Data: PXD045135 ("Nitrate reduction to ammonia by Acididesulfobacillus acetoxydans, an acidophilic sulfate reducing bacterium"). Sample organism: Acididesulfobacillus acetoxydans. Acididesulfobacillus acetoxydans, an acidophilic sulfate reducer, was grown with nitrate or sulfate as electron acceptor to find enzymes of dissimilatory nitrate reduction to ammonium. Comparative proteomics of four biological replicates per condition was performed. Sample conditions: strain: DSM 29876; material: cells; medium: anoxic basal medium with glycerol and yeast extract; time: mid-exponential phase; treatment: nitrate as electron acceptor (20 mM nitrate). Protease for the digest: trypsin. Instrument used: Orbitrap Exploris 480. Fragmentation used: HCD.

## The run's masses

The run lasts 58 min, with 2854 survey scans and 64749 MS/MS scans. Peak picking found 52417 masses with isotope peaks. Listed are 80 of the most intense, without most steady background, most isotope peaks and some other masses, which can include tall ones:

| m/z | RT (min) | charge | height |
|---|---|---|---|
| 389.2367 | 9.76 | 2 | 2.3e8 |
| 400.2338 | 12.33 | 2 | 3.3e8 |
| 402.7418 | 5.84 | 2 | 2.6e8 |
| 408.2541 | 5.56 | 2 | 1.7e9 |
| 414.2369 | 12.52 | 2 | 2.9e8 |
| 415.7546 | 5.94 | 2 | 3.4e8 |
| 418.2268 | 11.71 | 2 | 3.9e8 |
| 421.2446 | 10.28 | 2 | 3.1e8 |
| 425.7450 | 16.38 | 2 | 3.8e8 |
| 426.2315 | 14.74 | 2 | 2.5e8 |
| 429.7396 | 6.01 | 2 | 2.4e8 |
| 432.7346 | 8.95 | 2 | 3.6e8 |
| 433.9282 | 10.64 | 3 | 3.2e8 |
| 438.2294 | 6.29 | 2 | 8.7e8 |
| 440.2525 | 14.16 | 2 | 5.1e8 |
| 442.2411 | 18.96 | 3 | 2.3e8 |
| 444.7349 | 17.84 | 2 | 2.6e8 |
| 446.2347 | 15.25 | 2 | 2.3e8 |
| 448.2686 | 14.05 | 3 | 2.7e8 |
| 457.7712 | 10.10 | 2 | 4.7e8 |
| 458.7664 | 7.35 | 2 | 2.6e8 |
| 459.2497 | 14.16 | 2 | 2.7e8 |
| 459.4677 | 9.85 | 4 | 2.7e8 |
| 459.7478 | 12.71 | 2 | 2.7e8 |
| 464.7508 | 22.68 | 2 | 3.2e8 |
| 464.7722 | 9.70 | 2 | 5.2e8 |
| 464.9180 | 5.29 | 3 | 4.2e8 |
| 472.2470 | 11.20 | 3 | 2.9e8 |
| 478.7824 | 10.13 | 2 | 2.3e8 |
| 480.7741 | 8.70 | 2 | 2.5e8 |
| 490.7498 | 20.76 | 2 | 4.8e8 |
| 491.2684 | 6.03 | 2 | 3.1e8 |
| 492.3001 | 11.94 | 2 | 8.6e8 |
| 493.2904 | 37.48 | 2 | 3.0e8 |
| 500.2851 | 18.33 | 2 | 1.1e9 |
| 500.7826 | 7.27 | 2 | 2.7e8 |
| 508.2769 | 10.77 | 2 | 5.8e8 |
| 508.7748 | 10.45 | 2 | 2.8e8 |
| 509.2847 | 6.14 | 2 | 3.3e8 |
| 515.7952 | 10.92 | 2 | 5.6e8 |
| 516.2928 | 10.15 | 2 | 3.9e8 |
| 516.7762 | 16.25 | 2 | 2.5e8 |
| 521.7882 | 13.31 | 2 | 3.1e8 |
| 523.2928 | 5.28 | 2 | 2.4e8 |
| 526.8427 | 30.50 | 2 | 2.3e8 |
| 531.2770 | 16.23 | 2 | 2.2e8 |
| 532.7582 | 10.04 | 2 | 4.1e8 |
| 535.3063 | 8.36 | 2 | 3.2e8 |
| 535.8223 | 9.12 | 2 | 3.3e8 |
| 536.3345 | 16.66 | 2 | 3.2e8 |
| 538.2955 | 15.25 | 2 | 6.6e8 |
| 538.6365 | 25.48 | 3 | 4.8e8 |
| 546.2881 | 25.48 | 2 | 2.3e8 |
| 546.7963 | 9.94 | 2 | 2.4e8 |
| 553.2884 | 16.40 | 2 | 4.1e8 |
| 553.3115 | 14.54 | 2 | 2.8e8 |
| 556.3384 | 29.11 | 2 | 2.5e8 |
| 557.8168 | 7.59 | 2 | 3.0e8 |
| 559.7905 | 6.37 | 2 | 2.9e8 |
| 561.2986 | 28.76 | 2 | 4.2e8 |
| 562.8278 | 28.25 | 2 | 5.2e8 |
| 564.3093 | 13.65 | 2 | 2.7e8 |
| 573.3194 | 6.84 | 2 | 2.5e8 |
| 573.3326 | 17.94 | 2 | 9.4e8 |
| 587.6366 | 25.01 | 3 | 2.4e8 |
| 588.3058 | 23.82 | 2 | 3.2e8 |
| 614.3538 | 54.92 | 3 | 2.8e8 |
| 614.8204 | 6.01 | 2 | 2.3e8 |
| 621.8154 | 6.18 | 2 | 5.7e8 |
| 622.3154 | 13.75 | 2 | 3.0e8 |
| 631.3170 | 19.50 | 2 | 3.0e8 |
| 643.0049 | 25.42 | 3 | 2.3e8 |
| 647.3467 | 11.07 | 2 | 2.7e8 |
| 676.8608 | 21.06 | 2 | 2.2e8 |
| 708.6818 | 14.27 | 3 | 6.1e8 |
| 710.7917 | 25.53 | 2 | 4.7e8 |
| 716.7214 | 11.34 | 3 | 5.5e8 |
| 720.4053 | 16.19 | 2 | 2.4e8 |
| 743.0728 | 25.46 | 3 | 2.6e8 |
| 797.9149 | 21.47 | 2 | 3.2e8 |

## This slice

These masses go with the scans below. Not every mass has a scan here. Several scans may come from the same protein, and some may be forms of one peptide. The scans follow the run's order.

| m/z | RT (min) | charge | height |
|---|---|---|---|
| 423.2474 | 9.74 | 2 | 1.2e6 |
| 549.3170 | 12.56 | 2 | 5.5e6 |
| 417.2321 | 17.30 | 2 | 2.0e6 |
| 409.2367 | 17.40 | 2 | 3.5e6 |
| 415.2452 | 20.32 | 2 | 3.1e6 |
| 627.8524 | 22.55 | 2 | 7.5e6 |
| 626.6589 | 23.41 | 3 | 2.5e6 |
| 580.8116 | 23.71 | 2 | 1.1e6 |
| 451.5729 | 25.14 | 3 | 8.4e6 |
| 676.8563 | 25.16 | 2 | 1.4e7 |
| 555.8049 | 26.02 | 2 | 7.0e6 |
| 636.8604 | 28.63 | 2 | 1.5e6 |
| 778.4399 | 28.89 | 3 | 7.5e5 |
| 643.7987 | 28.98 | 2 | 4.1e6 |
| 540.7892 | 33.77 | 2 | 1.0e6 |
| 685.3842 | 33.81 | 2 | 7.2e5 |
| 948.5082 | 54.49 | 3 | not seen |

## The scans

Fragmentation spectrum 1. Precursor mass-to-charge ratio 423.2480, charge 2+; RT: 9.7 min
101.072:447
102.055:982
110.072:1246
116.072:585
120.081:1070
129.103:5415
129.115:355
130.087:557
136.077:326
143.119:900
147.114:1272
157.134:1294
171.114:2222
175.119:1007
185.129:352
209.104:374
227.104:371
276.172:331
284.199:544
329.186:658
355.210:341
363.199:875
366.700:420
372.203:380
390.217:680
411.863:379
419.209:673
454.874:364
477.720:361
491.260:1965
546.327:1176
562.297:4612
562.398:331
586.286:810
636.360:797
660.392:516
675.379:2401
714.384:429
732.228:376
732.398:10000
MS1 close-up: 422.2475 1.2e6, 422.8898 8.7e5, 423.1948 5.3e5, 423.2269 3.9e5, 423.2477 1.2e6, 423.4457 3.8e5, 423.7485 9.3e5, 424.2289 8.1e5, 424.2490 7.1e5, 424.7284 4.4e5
Peak annotations: y(1) +R 175.119, y(2) +T 276.172, y(3) +S 363.199, y(4) +Q 491.260, y(5) +A 562.297, y(6) +L 675.379, y(7) +G 732.398, y(7)(2+) 366.700, b(2) +LG 171.114, b(3) +L 284.199, y(6)-18(2+) 329.186, y(7)-18 714.384, a(2) 143.119, LA-28 internal 157.134, LA internal 185.129, immonium Q 101.072, immonium R 129.115
Leading candidate: LGLAQSTR [high, 99%]
From: Endonuclease III (nth, A0A8S0W2W1)

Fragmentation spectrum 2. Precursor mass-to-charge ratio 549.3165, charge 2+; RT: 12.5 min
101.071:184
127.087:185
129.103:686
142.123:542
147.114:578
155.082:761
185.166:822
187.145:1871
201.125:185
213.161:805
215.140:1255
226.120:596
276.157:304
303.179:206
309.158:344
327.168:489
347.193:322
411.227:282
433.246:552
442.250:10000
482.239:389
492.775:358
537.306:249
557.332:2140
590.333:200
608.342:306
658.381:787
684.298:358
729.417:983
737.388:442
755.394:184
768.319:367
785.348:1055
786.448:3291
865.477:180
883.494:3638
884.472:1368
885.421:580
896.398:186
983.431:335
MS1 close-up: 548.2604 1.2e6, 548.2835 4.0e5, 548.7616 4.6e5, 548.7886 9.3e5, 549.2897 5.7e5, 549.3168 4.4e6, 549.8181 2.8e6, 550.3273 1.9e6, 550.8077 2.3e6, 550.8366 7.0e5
Peak annotations: y(1) +K 147.114, y(2) +E 276.157, y(3) +A 347.193, y(5) +PL 557.332, y(6) +T 658.381, y(7) +A 729.417, y(9) +PG 883.494, y(9)(2+) 442.250, y(10)(2+) +T 492.775, b(2) +IT 215.140, y(1)-18 129.103, y(9)-18 865.477, y(9)-18(2+) 433.246, a(2) 187.145, PG-28 internal 127.087, PG internal 155.082, PGA internal 226.120, TPGA internal 327.168, PLAE internal 411.227, PGATPL internal 537.306
Leading candidate: ITPGATPLAEK [high, 99%]
From: Sporulation protein YqfD (DEACI_1273, A0A8S0Y4Z4)

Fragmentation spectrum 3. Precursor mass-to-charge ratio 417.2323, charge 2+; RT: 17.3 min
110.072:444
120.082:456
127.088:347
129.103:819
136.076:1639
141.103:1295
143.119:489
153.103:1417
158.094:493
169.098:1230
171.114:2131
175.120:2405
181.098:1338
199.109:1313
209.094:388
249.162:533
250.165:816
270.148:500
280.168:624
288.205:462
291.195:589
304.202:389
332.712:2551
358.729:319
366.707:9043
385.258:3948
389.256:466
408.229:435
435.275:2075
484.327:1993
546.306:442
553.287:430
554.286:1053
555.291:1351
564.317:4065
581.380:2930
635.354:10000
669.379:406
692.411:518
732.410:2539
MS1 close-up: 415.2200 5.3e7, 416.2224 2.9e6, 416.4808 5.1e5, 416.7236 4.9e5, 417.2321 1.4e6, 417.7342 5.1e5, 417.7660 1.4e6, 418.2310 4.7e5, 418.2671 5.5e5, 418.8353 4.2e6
Peak annotations: y(1) +R 175.120, y(2) +L 288.205, y(3) +F 435.275, y(4) +E 564.317, y(5) +A 635.354, y(6) +P 732.410, y(6)(2+) 366.707, b(2) +TP 199.109, b(3) +A 270.148, y(1)-17 158.094, y(4)-18 546.306, b(2)-18 181.098, a(2) 171.114, p-18(2+) 408.229, PA-28 internal 141.103, PA internal 169.098, immonium F 120.082
Leading candidate: TPAEFLR [high, 99%]
From: Endonuclease III (nth, A0A8S0W2W1)

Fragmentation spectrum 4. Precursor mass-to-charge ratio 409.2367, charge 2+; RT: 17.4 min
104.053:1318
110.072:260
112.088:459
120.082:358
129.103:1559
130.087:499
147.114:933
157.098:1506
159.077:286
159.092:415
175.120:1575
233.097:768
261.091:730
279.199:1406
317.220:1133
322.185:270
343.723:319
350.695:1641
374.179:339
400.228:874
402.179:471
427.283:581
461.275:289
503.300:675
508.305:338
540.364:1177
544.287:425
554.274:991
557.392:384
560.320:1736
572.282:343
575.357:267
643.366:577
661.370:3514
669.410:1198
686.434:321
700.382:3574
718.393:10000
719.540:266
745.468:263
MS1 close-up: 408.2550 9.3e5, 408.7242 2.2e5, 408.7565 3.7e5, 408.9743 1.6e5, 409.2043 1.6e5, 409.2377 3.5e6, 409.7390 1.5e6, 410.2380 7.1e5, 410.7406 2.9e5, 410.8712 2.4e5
Peak annotations: y(1) +K 147.114, y(3) +GI 317.220, y(4) +W 503.300, y(5) +G 560.320, y(6) +T 661.370, y(7) +G 718.393, b(2) +VG 157.098, y(1)-17 130.087, y(6)-18 643.366, y(6)-18(2+) 322.185, y(7)-18 700.382, y(7)-18(2+) 350.695, a(2) 129.103, p-18(2+) 400.228, GT internal 159.077, GTGW internal 402.179, immonium W 159.092
Leading candidate: VGTGWGIK [high, 99%]
From: Sporulation protein YqfD (DEACI_1273, A0A8S0Y4Z4)

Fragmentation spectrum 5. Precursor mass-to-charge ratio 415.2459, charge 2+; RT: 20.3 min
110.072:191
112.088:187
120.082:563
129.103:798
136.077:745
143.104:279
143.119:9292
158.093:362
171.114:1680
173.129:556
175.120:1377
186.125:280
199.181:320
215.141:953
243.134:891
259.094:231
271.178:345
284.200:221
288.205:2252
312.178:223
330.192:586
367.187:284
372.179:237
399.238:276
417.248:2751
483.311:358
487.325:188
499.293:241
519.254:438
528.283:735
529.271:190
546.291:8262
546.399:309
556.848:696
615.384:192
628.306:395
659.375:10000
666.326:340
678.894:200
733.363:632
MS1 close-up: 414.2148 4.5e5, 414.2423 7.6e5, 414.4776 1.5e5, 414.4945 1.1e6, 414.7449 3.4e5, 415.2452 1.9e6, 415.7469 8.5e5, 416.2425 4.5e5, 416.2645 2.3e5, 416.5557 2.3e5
Peak annotations: y(1) +R 175.120, y(2) +I 288.205, y(3) +E 417.248, y(4) +E 546.291, y(5) +I 659.375, y(5)(2+) 330.192, b(2) +GI 171.114, b(3) +I 284.200, y(1)-17 158.093, y(2)-17 271.178, y(3)-18 399.238, y(4)-18 528.283, a(2) 143.119, IE-28 internal 215.141, IE internal 243.134, EE internal 259.094, IEE internal 372.179, immonium R-17 112.088
Leading candidate: GIIEEIR [high, 98%]
From: Cobalamin (Vitamin B12)-binding domain protein (DEACI_1432, A0A8S0W7H8)

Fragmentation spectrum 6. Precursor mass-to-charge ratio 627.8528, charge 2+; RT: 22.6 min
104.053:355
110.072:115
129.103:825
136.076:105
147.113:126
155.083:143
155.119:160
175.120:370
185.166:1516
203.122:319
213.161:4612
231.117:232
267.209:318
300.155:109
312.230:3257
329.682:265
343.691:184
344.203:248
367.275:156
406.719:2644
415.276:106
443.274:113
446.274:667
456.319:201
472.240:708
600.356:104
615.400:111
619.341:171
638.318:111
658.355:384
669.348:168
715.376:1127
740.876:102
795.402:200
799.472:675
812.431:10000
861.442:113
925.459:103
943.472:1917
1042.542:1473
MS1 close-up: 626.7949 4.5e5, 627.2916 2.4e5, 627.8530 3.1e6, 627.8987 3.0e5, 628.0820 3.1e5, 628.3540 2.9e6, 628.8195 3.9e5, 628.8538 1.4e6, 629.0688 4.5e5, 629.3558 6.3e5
Peak annotations: y(1) +R 175.120, y(4) +TAV 446.274, y(6) +PD 658.355, y(6)(2+) 329.682, y(7) +G 715.376, y(8) +P 812.431, y(8)(2+) 406.719, y(9) +M 943.472, y(9)(2+) 472.240, y(10) +V 1042.542, b(2) +VL 213.161, b(3) +V 312.230, b(4) +M 443.274, y(8)-17 795.402, y(9)-18 925.459, a(2) 185.166, a(4) 415.276, p-17(2+) 619.341, PG internal 155.083, VM-28 internal 203.122, VM internal 231.117, LVM internal 344.203, immonium M 104.053
Leading candidate: VLVMPGPDTAVR [high, 99%]
From: Sporulation protein YqfD (DEACI_1273, A0A8S0Y4Z4)

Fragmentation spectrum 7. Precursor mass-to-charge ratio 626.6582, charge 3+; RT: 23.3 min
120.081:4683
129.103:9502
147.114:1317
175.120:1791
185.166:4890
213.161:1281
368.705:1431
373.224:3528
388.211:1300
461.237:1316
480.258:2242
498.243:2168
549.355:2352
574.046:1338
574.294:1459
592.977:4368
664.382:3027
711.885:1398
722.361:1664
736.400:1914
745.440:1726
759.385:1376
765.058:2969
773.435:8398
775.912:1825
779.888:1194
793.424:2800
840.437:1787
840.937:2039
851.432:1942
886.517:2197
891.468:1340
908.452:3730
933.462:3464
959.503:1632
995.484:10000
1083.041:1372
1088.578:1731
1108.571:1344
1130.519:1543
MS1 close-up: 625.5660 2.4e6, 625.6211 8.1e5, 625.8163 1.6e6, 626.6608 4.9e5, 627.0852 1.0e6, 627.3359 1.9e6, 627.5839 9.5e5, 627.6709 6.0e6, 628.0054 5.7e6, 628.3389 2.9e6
Peak annotations: y(1) +R 175.120, y(11)(2+) 711.885, y(12)(2+) +Q 775.912, y(13)(2+) +E 840.437, y(14)(3+) +P 592.977, immonium F 120.081, y(13)(2+)+i 840.937
Leading candidate: TPEQMKEFLSRDQLR [fairly high, 90%]
From: DNA topoisomerase 1 (topA, A0A8S0X0G0)

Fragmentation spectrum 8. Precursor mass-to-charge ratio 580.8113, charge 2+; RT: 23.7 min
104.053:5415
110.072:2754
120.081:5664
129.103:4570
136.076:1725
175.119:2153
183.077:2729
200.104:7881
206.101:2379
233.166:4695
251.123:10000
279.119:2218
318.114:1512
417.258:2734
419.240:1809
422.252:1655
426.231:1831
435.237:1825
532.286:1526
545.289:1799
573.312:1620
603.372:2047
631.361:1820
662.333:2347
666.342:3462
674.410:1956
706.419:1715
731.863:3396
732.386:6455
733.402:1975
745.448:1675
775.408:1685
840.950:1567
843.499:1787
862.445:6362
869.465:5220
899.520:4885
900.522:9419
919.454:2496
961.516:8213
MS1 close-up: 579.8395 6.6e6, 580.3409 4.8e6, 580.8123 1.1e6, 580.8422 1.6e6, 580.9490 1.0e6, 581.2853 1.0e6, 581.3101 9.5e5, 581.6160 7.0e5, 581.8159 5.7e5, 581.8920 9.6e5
Peak annotations: y(1) +R 175.119, y(3) +FP 419.240, y(5) +QD 662.333, y(6) +L 775.408, y(7) +S 862.445, y(8) +V 961.516, y(9)(2+) +Q 545.289, b(2) +AQ 200.104, b(2)-17 183.077, immonium F 120.081
Leading candidate: AQVSLQDFPR [high, 99%]
From: Sporulation protein YqfD (DEACI_1273, A0A8S0Y4Z4)

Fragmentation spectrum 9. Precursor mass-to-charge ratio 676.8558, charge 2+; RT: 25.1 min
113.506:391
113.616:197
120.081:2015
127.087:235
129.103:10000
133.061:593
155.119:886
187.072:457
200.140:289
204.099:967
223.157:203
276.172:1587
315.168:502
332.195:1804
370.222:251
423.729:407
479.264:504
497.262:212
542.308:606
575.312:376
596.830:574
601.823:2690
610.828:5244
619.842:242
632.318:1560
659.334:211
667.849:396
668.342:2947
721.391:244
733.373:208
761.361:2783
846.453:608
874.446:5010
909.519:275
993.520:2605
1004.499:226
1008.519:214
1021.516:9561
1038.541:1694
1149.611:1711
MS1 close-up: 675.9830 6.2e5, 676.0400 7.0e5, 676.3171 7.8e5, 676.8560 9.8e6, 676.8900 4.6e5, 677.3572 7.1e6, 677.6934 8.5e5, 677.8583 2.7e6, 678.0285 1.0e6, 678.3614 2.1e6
Peak annotations: y(1) +N 133.061, y(2) +A 204.099, y(3) +K 332.195, y(4) +F 479.264, y(6) +EL 721.391, b(3) +VNR 370.222, b(5) +FD 632.318, b(6) +E 761.361, b(7) +L 874.446, b(8) +F 1021.516, b(9) +K 1149.611, b(9)(2+) 575.312, b(10)(2+) +A 610.828, y(2)-17 187.072, y(3)-17 315.168, b(10)-18(2+) 601.823, a(7) 846.453, a(8) 993.520, p-18(2+) 667.849, p-17(2+) 668.342, KA internal 200.140, FK internal 276.172, immonium F 120.081
Leading candidate: VNRFDELFKAN [high, 99%]
From: Uncharacterized protein (DEACI_2096, A0A8S0WI72)

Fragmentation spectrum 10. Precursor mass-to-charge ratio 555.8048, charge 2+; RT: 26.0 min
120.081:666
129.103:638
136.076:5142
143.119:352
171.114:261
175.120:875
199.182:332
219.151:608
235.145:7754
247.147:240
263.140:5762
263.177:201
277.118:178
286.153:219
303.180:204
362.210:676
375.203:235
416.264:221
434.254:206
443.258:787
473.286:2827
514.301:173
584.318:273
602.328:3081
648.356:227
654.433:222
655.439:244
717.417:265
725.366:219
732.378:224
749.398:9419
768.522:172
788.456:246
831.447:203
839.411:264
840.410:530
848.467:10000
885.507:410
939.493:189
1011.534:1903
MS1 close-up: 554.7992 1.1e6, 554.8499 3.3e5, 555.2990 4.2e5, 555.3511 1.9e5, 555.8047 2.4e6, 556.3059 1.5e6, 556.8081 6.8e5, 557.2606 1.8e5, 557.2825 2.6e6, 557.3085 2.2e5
Peak annotations: y(1) +R 175.120, y(2) +Q 303.180, y(3) +L 416.264, y(4) +G 473.286, y(5) +E 602.328, y(6) +F 749.398, y(6)(2+) 375.203, y(7) +V 848.467, y(8) +Y 1011.534, b(2) +VY 263.140, b(3) +V 362.210, y(2)-17 286.153, y(5)-18 584.318, y(6)-17 732.378, y(7)-17 831.447, a(2) 235.145, GL-28 internal 143.119, GL internal 171.114, VF-28 internal 219.151, VF internal 247.147, FE internal 277.118, immonium F 120.081, immonium Y 136.076
Leading candidate: VYVFEGLQR [high, 99%]
From: Large ribosomal subunit assembly factor BipA (bipA, A0A8S0W8M9)

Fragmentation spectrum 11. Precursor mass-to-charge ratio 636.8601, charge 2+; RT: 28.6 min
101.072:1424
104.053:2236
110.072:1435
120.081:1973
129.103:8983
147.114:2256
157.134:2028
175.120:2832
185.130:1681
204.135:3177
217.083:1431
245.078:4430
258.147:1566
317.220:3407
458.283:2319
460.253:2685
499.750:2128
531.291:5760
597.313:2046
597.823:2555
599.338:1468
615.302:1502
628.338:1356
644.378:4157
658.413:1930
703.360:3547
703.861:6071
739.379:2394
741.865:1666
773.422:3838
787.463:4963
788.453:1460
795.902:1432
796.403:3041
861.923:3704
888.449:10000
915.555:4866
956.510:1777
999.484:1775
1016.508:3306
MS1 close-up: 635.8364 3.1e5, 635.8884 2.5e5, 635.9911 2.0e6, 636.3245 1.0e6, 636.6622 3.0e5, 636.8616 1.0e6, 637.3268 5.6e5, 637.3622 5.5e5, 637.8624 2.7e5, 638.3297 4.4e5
Peak annotations: y(1) +K 147.114, y(2) +G 204.135, y(3) +L 317.220, y(6) +IID 658.413, y(7) +E 787.463, y(8) +K 915.555, y(8)(2+) 458.283, b(2) +DE 245.078, b(5) +IKE 615.302, y(1)-18 129.103, a(2) 217.083
Leading candidate: DEIKEIIDLGK [high, 99%]
From: Uncharacterized protein (DEACI_2096, A0A8S0WI72)

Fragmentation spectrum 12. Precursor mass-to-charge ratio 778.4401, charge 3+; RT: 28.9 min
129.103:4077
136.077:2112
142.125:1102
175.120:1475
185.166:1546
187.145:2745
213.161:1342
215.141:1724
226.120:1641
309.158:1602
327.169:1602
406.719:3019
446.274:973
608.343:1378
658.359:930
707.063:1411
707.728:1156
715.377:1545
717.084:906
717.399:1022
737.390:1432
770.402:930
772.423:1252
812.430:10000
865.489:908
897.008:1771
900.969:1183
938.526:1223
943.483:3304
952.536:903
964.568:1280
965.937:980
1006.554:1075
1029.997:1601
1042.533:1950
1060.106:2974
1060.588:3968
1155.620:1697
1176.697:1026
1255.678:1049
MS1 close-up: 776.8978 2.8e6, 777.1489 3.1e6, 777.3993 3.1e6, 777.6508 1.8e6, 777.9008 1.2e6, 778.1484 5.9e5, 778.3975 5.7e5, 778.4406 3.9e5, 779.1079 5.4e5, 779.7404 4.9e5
Compared with scan 6, the neutral mass is about 1078.61 Da heavier. Shared peaks include scan 6's y(1), y(4), y(6), y(7), y(8), y(8)(2+) and y(10).
Peak annotations: y(1) +R 175.120, y(4) +TAV 446.274, y(6) +PD 658.359, y(7) +G 715.377, y(8) +P 812.430, y(8)(2+) 406.719, y(10) +VM 1042.533, y(11) +L 1155.620, y(17)(2+) 897.008, y(21)(3+) 707.063, b(2) +IT 215.141, y(18)-18(2+) 938.526, a(2) 187.145, VL-28 internal 185.166, VL internal 213.161, PGA internal 226.120, TPGA internal 327.169
Leading candidate: ITPGATPLAEKVLVMPGPDTAVR [fairly high, 90%]
From: Sporulation protein YqfD (DEACI_1273, A0A8S0Y4Z4)

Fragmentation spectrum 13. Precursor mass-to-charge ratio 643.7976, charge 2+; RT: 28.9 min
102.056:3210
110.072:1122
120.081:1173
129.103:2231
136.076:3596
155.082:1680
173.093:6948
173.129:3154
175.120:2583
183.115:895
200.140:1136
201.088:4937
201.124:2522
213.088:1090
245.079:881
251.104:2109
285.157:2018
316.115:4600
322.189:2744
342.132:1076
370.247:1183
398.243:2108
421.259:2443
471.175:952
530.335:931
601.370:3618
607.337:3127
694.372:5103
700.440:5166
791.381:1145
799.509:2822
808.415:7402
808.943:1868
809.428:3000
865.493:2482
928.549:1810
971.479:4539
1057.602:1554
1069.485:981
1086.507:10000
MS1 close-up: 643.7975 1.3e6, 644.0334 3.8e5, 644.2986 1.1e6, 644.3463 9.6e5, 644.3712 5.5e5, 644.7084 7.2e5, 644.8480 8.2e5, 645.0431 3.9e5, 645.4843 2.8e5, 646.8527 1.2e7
Peak annotations: y(1) +R 175.120, y(2) +F 322.189, y(3) +V 421.259, y(4) +W 607.337, y(5) +S 694.372, y(6) +N 808.415, y(7) +Y 971.479, y(8) +D 1086.507, b(2) +AE 201.088, b(3) +D 316.115, y(6)-17 791.381, y(8)-17 1069.485, a(2) 173.093, ED internal 245.079, immonium E 102.056, immonium F 120.081, immonium Y 136.076
Leading candidate: AEDYNSWVFR [high, 99%]
From: Uncharacterized protein (DEACI_2096, A0A8S0WI72)
Probably co-isolated: ETEEVVAELIR [z=2] - y(4) 530.335, y(5) 601.370, y(6) 700.440, y(7) 799.509, y(8) 928.549

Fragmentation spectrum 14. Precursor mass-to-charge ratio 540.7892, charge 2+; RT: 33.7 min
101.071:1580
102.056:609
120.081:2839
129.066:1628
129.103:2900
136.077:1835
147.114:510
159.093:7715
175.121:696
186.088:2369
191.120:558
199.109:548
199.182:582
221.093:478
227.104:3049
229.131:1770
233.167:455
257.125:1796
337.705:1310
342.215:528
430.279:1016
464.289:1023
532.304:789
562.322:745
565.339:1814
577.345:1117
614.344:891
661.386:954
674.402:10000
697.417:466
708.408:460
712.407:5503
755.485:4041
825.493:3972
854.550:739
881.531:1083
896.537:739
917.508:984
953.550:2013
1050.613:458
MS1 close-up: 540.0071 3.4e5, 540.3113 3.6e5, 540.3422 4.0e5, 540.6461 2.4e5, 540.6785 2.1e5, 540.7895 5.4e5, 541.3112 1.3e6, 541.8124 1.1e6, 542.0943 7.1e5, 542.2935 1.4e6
Peak annotations: y(1) +R 175.121, y(4) +IAA 430.279, y(5) +F 577.345, y(6) +P 674.402, y(6)(2+) 337.705, y(8) +GW 917.508, b(2) +YG 221.093, y(2)-17 229.131, immonium F 120.081, immonium Y 136.077, immonium W 159.093
Leading candidate: YGWPFIAAR [high, 99%]
From: Sporulation protein YqfD (DEACI_1273, A0A8S0Y4Z4)
Probably co-isolated: GAGAIFTFGLK [z=2] - b(2) 129.066, y(1) 147.114, b(3) 186.088, b(4) 257.125, y(4) 464.289, y(5) 565.339, y(6) 712.407, y(7) 825.493, y(9) 953.550

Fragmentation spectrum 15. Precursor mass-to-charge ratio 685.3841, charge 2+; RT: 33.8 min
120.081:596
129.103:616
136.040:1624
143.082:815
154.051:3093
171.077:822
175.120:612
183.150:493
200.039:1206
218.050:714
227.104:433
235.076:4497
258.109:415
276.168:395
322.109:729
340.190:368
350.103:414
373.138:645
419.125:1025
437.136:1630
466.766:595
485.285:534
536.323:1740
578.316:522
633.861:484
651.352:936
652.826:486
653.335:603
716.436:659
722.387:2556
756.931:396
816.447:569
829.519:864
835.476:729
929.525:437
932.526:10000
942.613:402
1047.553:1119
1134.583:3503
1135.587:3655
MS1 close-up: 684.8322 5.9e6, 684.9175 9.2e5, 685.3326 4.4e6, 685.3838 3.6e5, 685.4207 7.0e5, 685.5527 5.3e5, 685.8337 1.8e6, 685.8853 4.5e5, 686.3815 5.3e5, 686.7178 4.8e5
Peak annotations: y(1) +R 175.120, y(5) 485.285, y(8) +MSL 816.447, y(9) +L 929.525, y(11)(2+) +PE 578.316
Leading candidate: TLPELMSLPGVGR [fairly high, 90%]
From: Endonuclease III (nth, A0A8S0W2W1)
Probably co-isolated: SM(ox)SDPIADFLTR [z=2] - b(2) 235.076, y(2) 276.168, b(3) 322.109, b(4) 437.136, y(4) 536.323, y(5) 651.352, y(6) 722.387, y(7) 835.476, y(8) 932.526, y(9) 1047.553, y(10) 1134.583

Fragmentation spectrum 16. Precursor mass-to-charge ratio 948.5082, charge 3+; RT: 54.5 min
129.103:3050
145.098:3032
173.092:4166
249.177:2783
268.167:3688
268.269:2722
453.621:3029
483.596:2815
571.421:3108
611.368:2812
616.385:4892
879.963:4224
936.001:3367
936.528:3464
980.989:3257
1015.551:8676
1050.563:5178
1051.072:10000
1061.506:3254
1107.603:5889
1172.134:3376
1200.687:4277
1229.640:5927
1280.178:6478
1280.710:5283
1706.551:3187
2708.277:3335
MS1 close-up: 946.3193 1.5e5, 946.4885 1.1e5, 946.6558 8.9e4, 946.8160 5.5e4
Peak annotations: y(5) 616.385, y(10) 1200.687, y(16)(2+) 936.001, y(19)(2+) +ASA 1050.563, b(2) +AT 173.092, b(3)-18 268.167, a(2) 145.098, y(19)(2+)+i 1051.072
Leading candidate: ATLTDELASAIAELEDEKVLDLVQTR [low, 60%]; alternatively something else [low, 40%]
From: Cobalamin (Vitamin B12)-binding domain protein (DEACI_1432, A0A8S0W7H8), if the peptide is right

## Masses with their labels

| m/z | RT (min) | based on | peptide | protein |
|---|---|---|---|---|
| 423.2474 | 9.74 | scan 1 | LGLAQSTR | nth |
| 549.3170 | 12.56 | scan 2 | ITPGATPLAEK | Sporulation protein YqfD (A0A8S0Y4Z4) |
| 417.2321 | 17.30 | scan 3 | TPAEFLR | nth |
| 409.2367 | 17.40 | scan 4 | VGTGWGIK | Sporulation protein YqfD (A0A8S0Y4Z4) |
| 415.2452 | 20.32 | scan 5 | GIIEEIR | Cobalamin (Vitamin B12)-binding domain protein (A0A8S0W7H8) |
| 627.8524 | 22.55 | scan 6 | VLVMPGPDTAVR | Sporulation protein YqfD (A0A8S0Y4Z4) |
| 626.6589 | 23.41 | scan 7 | TPEQMKEFLSRDQLR | topA |
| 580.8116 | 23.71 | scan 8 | AQVSLQDFPR | Sporulation protein YqfD (A0A8S0Y4Z4) |
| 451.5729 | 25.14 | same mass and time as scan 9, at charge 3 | VNRFDELFKAN | Uncharacterized protein (A0A8S0WI72) |
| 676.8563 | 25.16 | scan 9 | VNRFDELFKAN | Uncharacterized protein (A0A8S0WI72) |
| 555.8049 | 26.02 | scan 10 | VYVFEGLQR | bipA |
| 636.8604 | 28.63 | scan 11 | DEIKEIIDLGK | Uncharacterized protein (A0A8S0WI72) |
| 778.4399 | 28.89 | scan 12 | ITPGATPLAEKVLVMPGPDTAVR | Sporulation protein YqfD (A0A8S0Y4Z4) |
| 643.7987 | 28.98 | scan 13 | AEDYNSWVFR | Uncharacterized protein (A0A8S0WI72) |
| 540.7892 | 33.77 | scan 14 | YGWPFIAAR | Sporulation protein YqfD (A0A8S0Y4Z4) |
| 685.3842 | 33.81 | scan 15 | TLPELMSLPGVGR | nth |
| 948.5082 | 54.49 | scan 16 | ATLTDELASAIAELEDEKVLDLVQTR (uncertain) | Cobalamin (Vitamin B12)-binding domain protein (A0A8S0W7H8), if the peptide is right |

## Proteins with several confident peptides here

- Scans 1, 3 and 15: 3 peptides of Endonuclease III (nth, A0A8S0W2W1). These scans cover residues 63-69, 110-122 and 151-158 of its 216 residues.
- Scans 2, 4, 6, 8, 12 and 14: 6 peptides of Sporulation protein YqfD (DEACI_1273, A0A8S0Y4Z4). These scans cover residues 48-57, 75-83, 272-279 and 354-376 of its 397 residues.
- Scans 9, 11 and 13: 3 peptides of Uncharacterized protein (DEACI_2096, A0A8S0WI72). These scans cover residues 61-70, 111-121 and 151-161 of its 161 residues.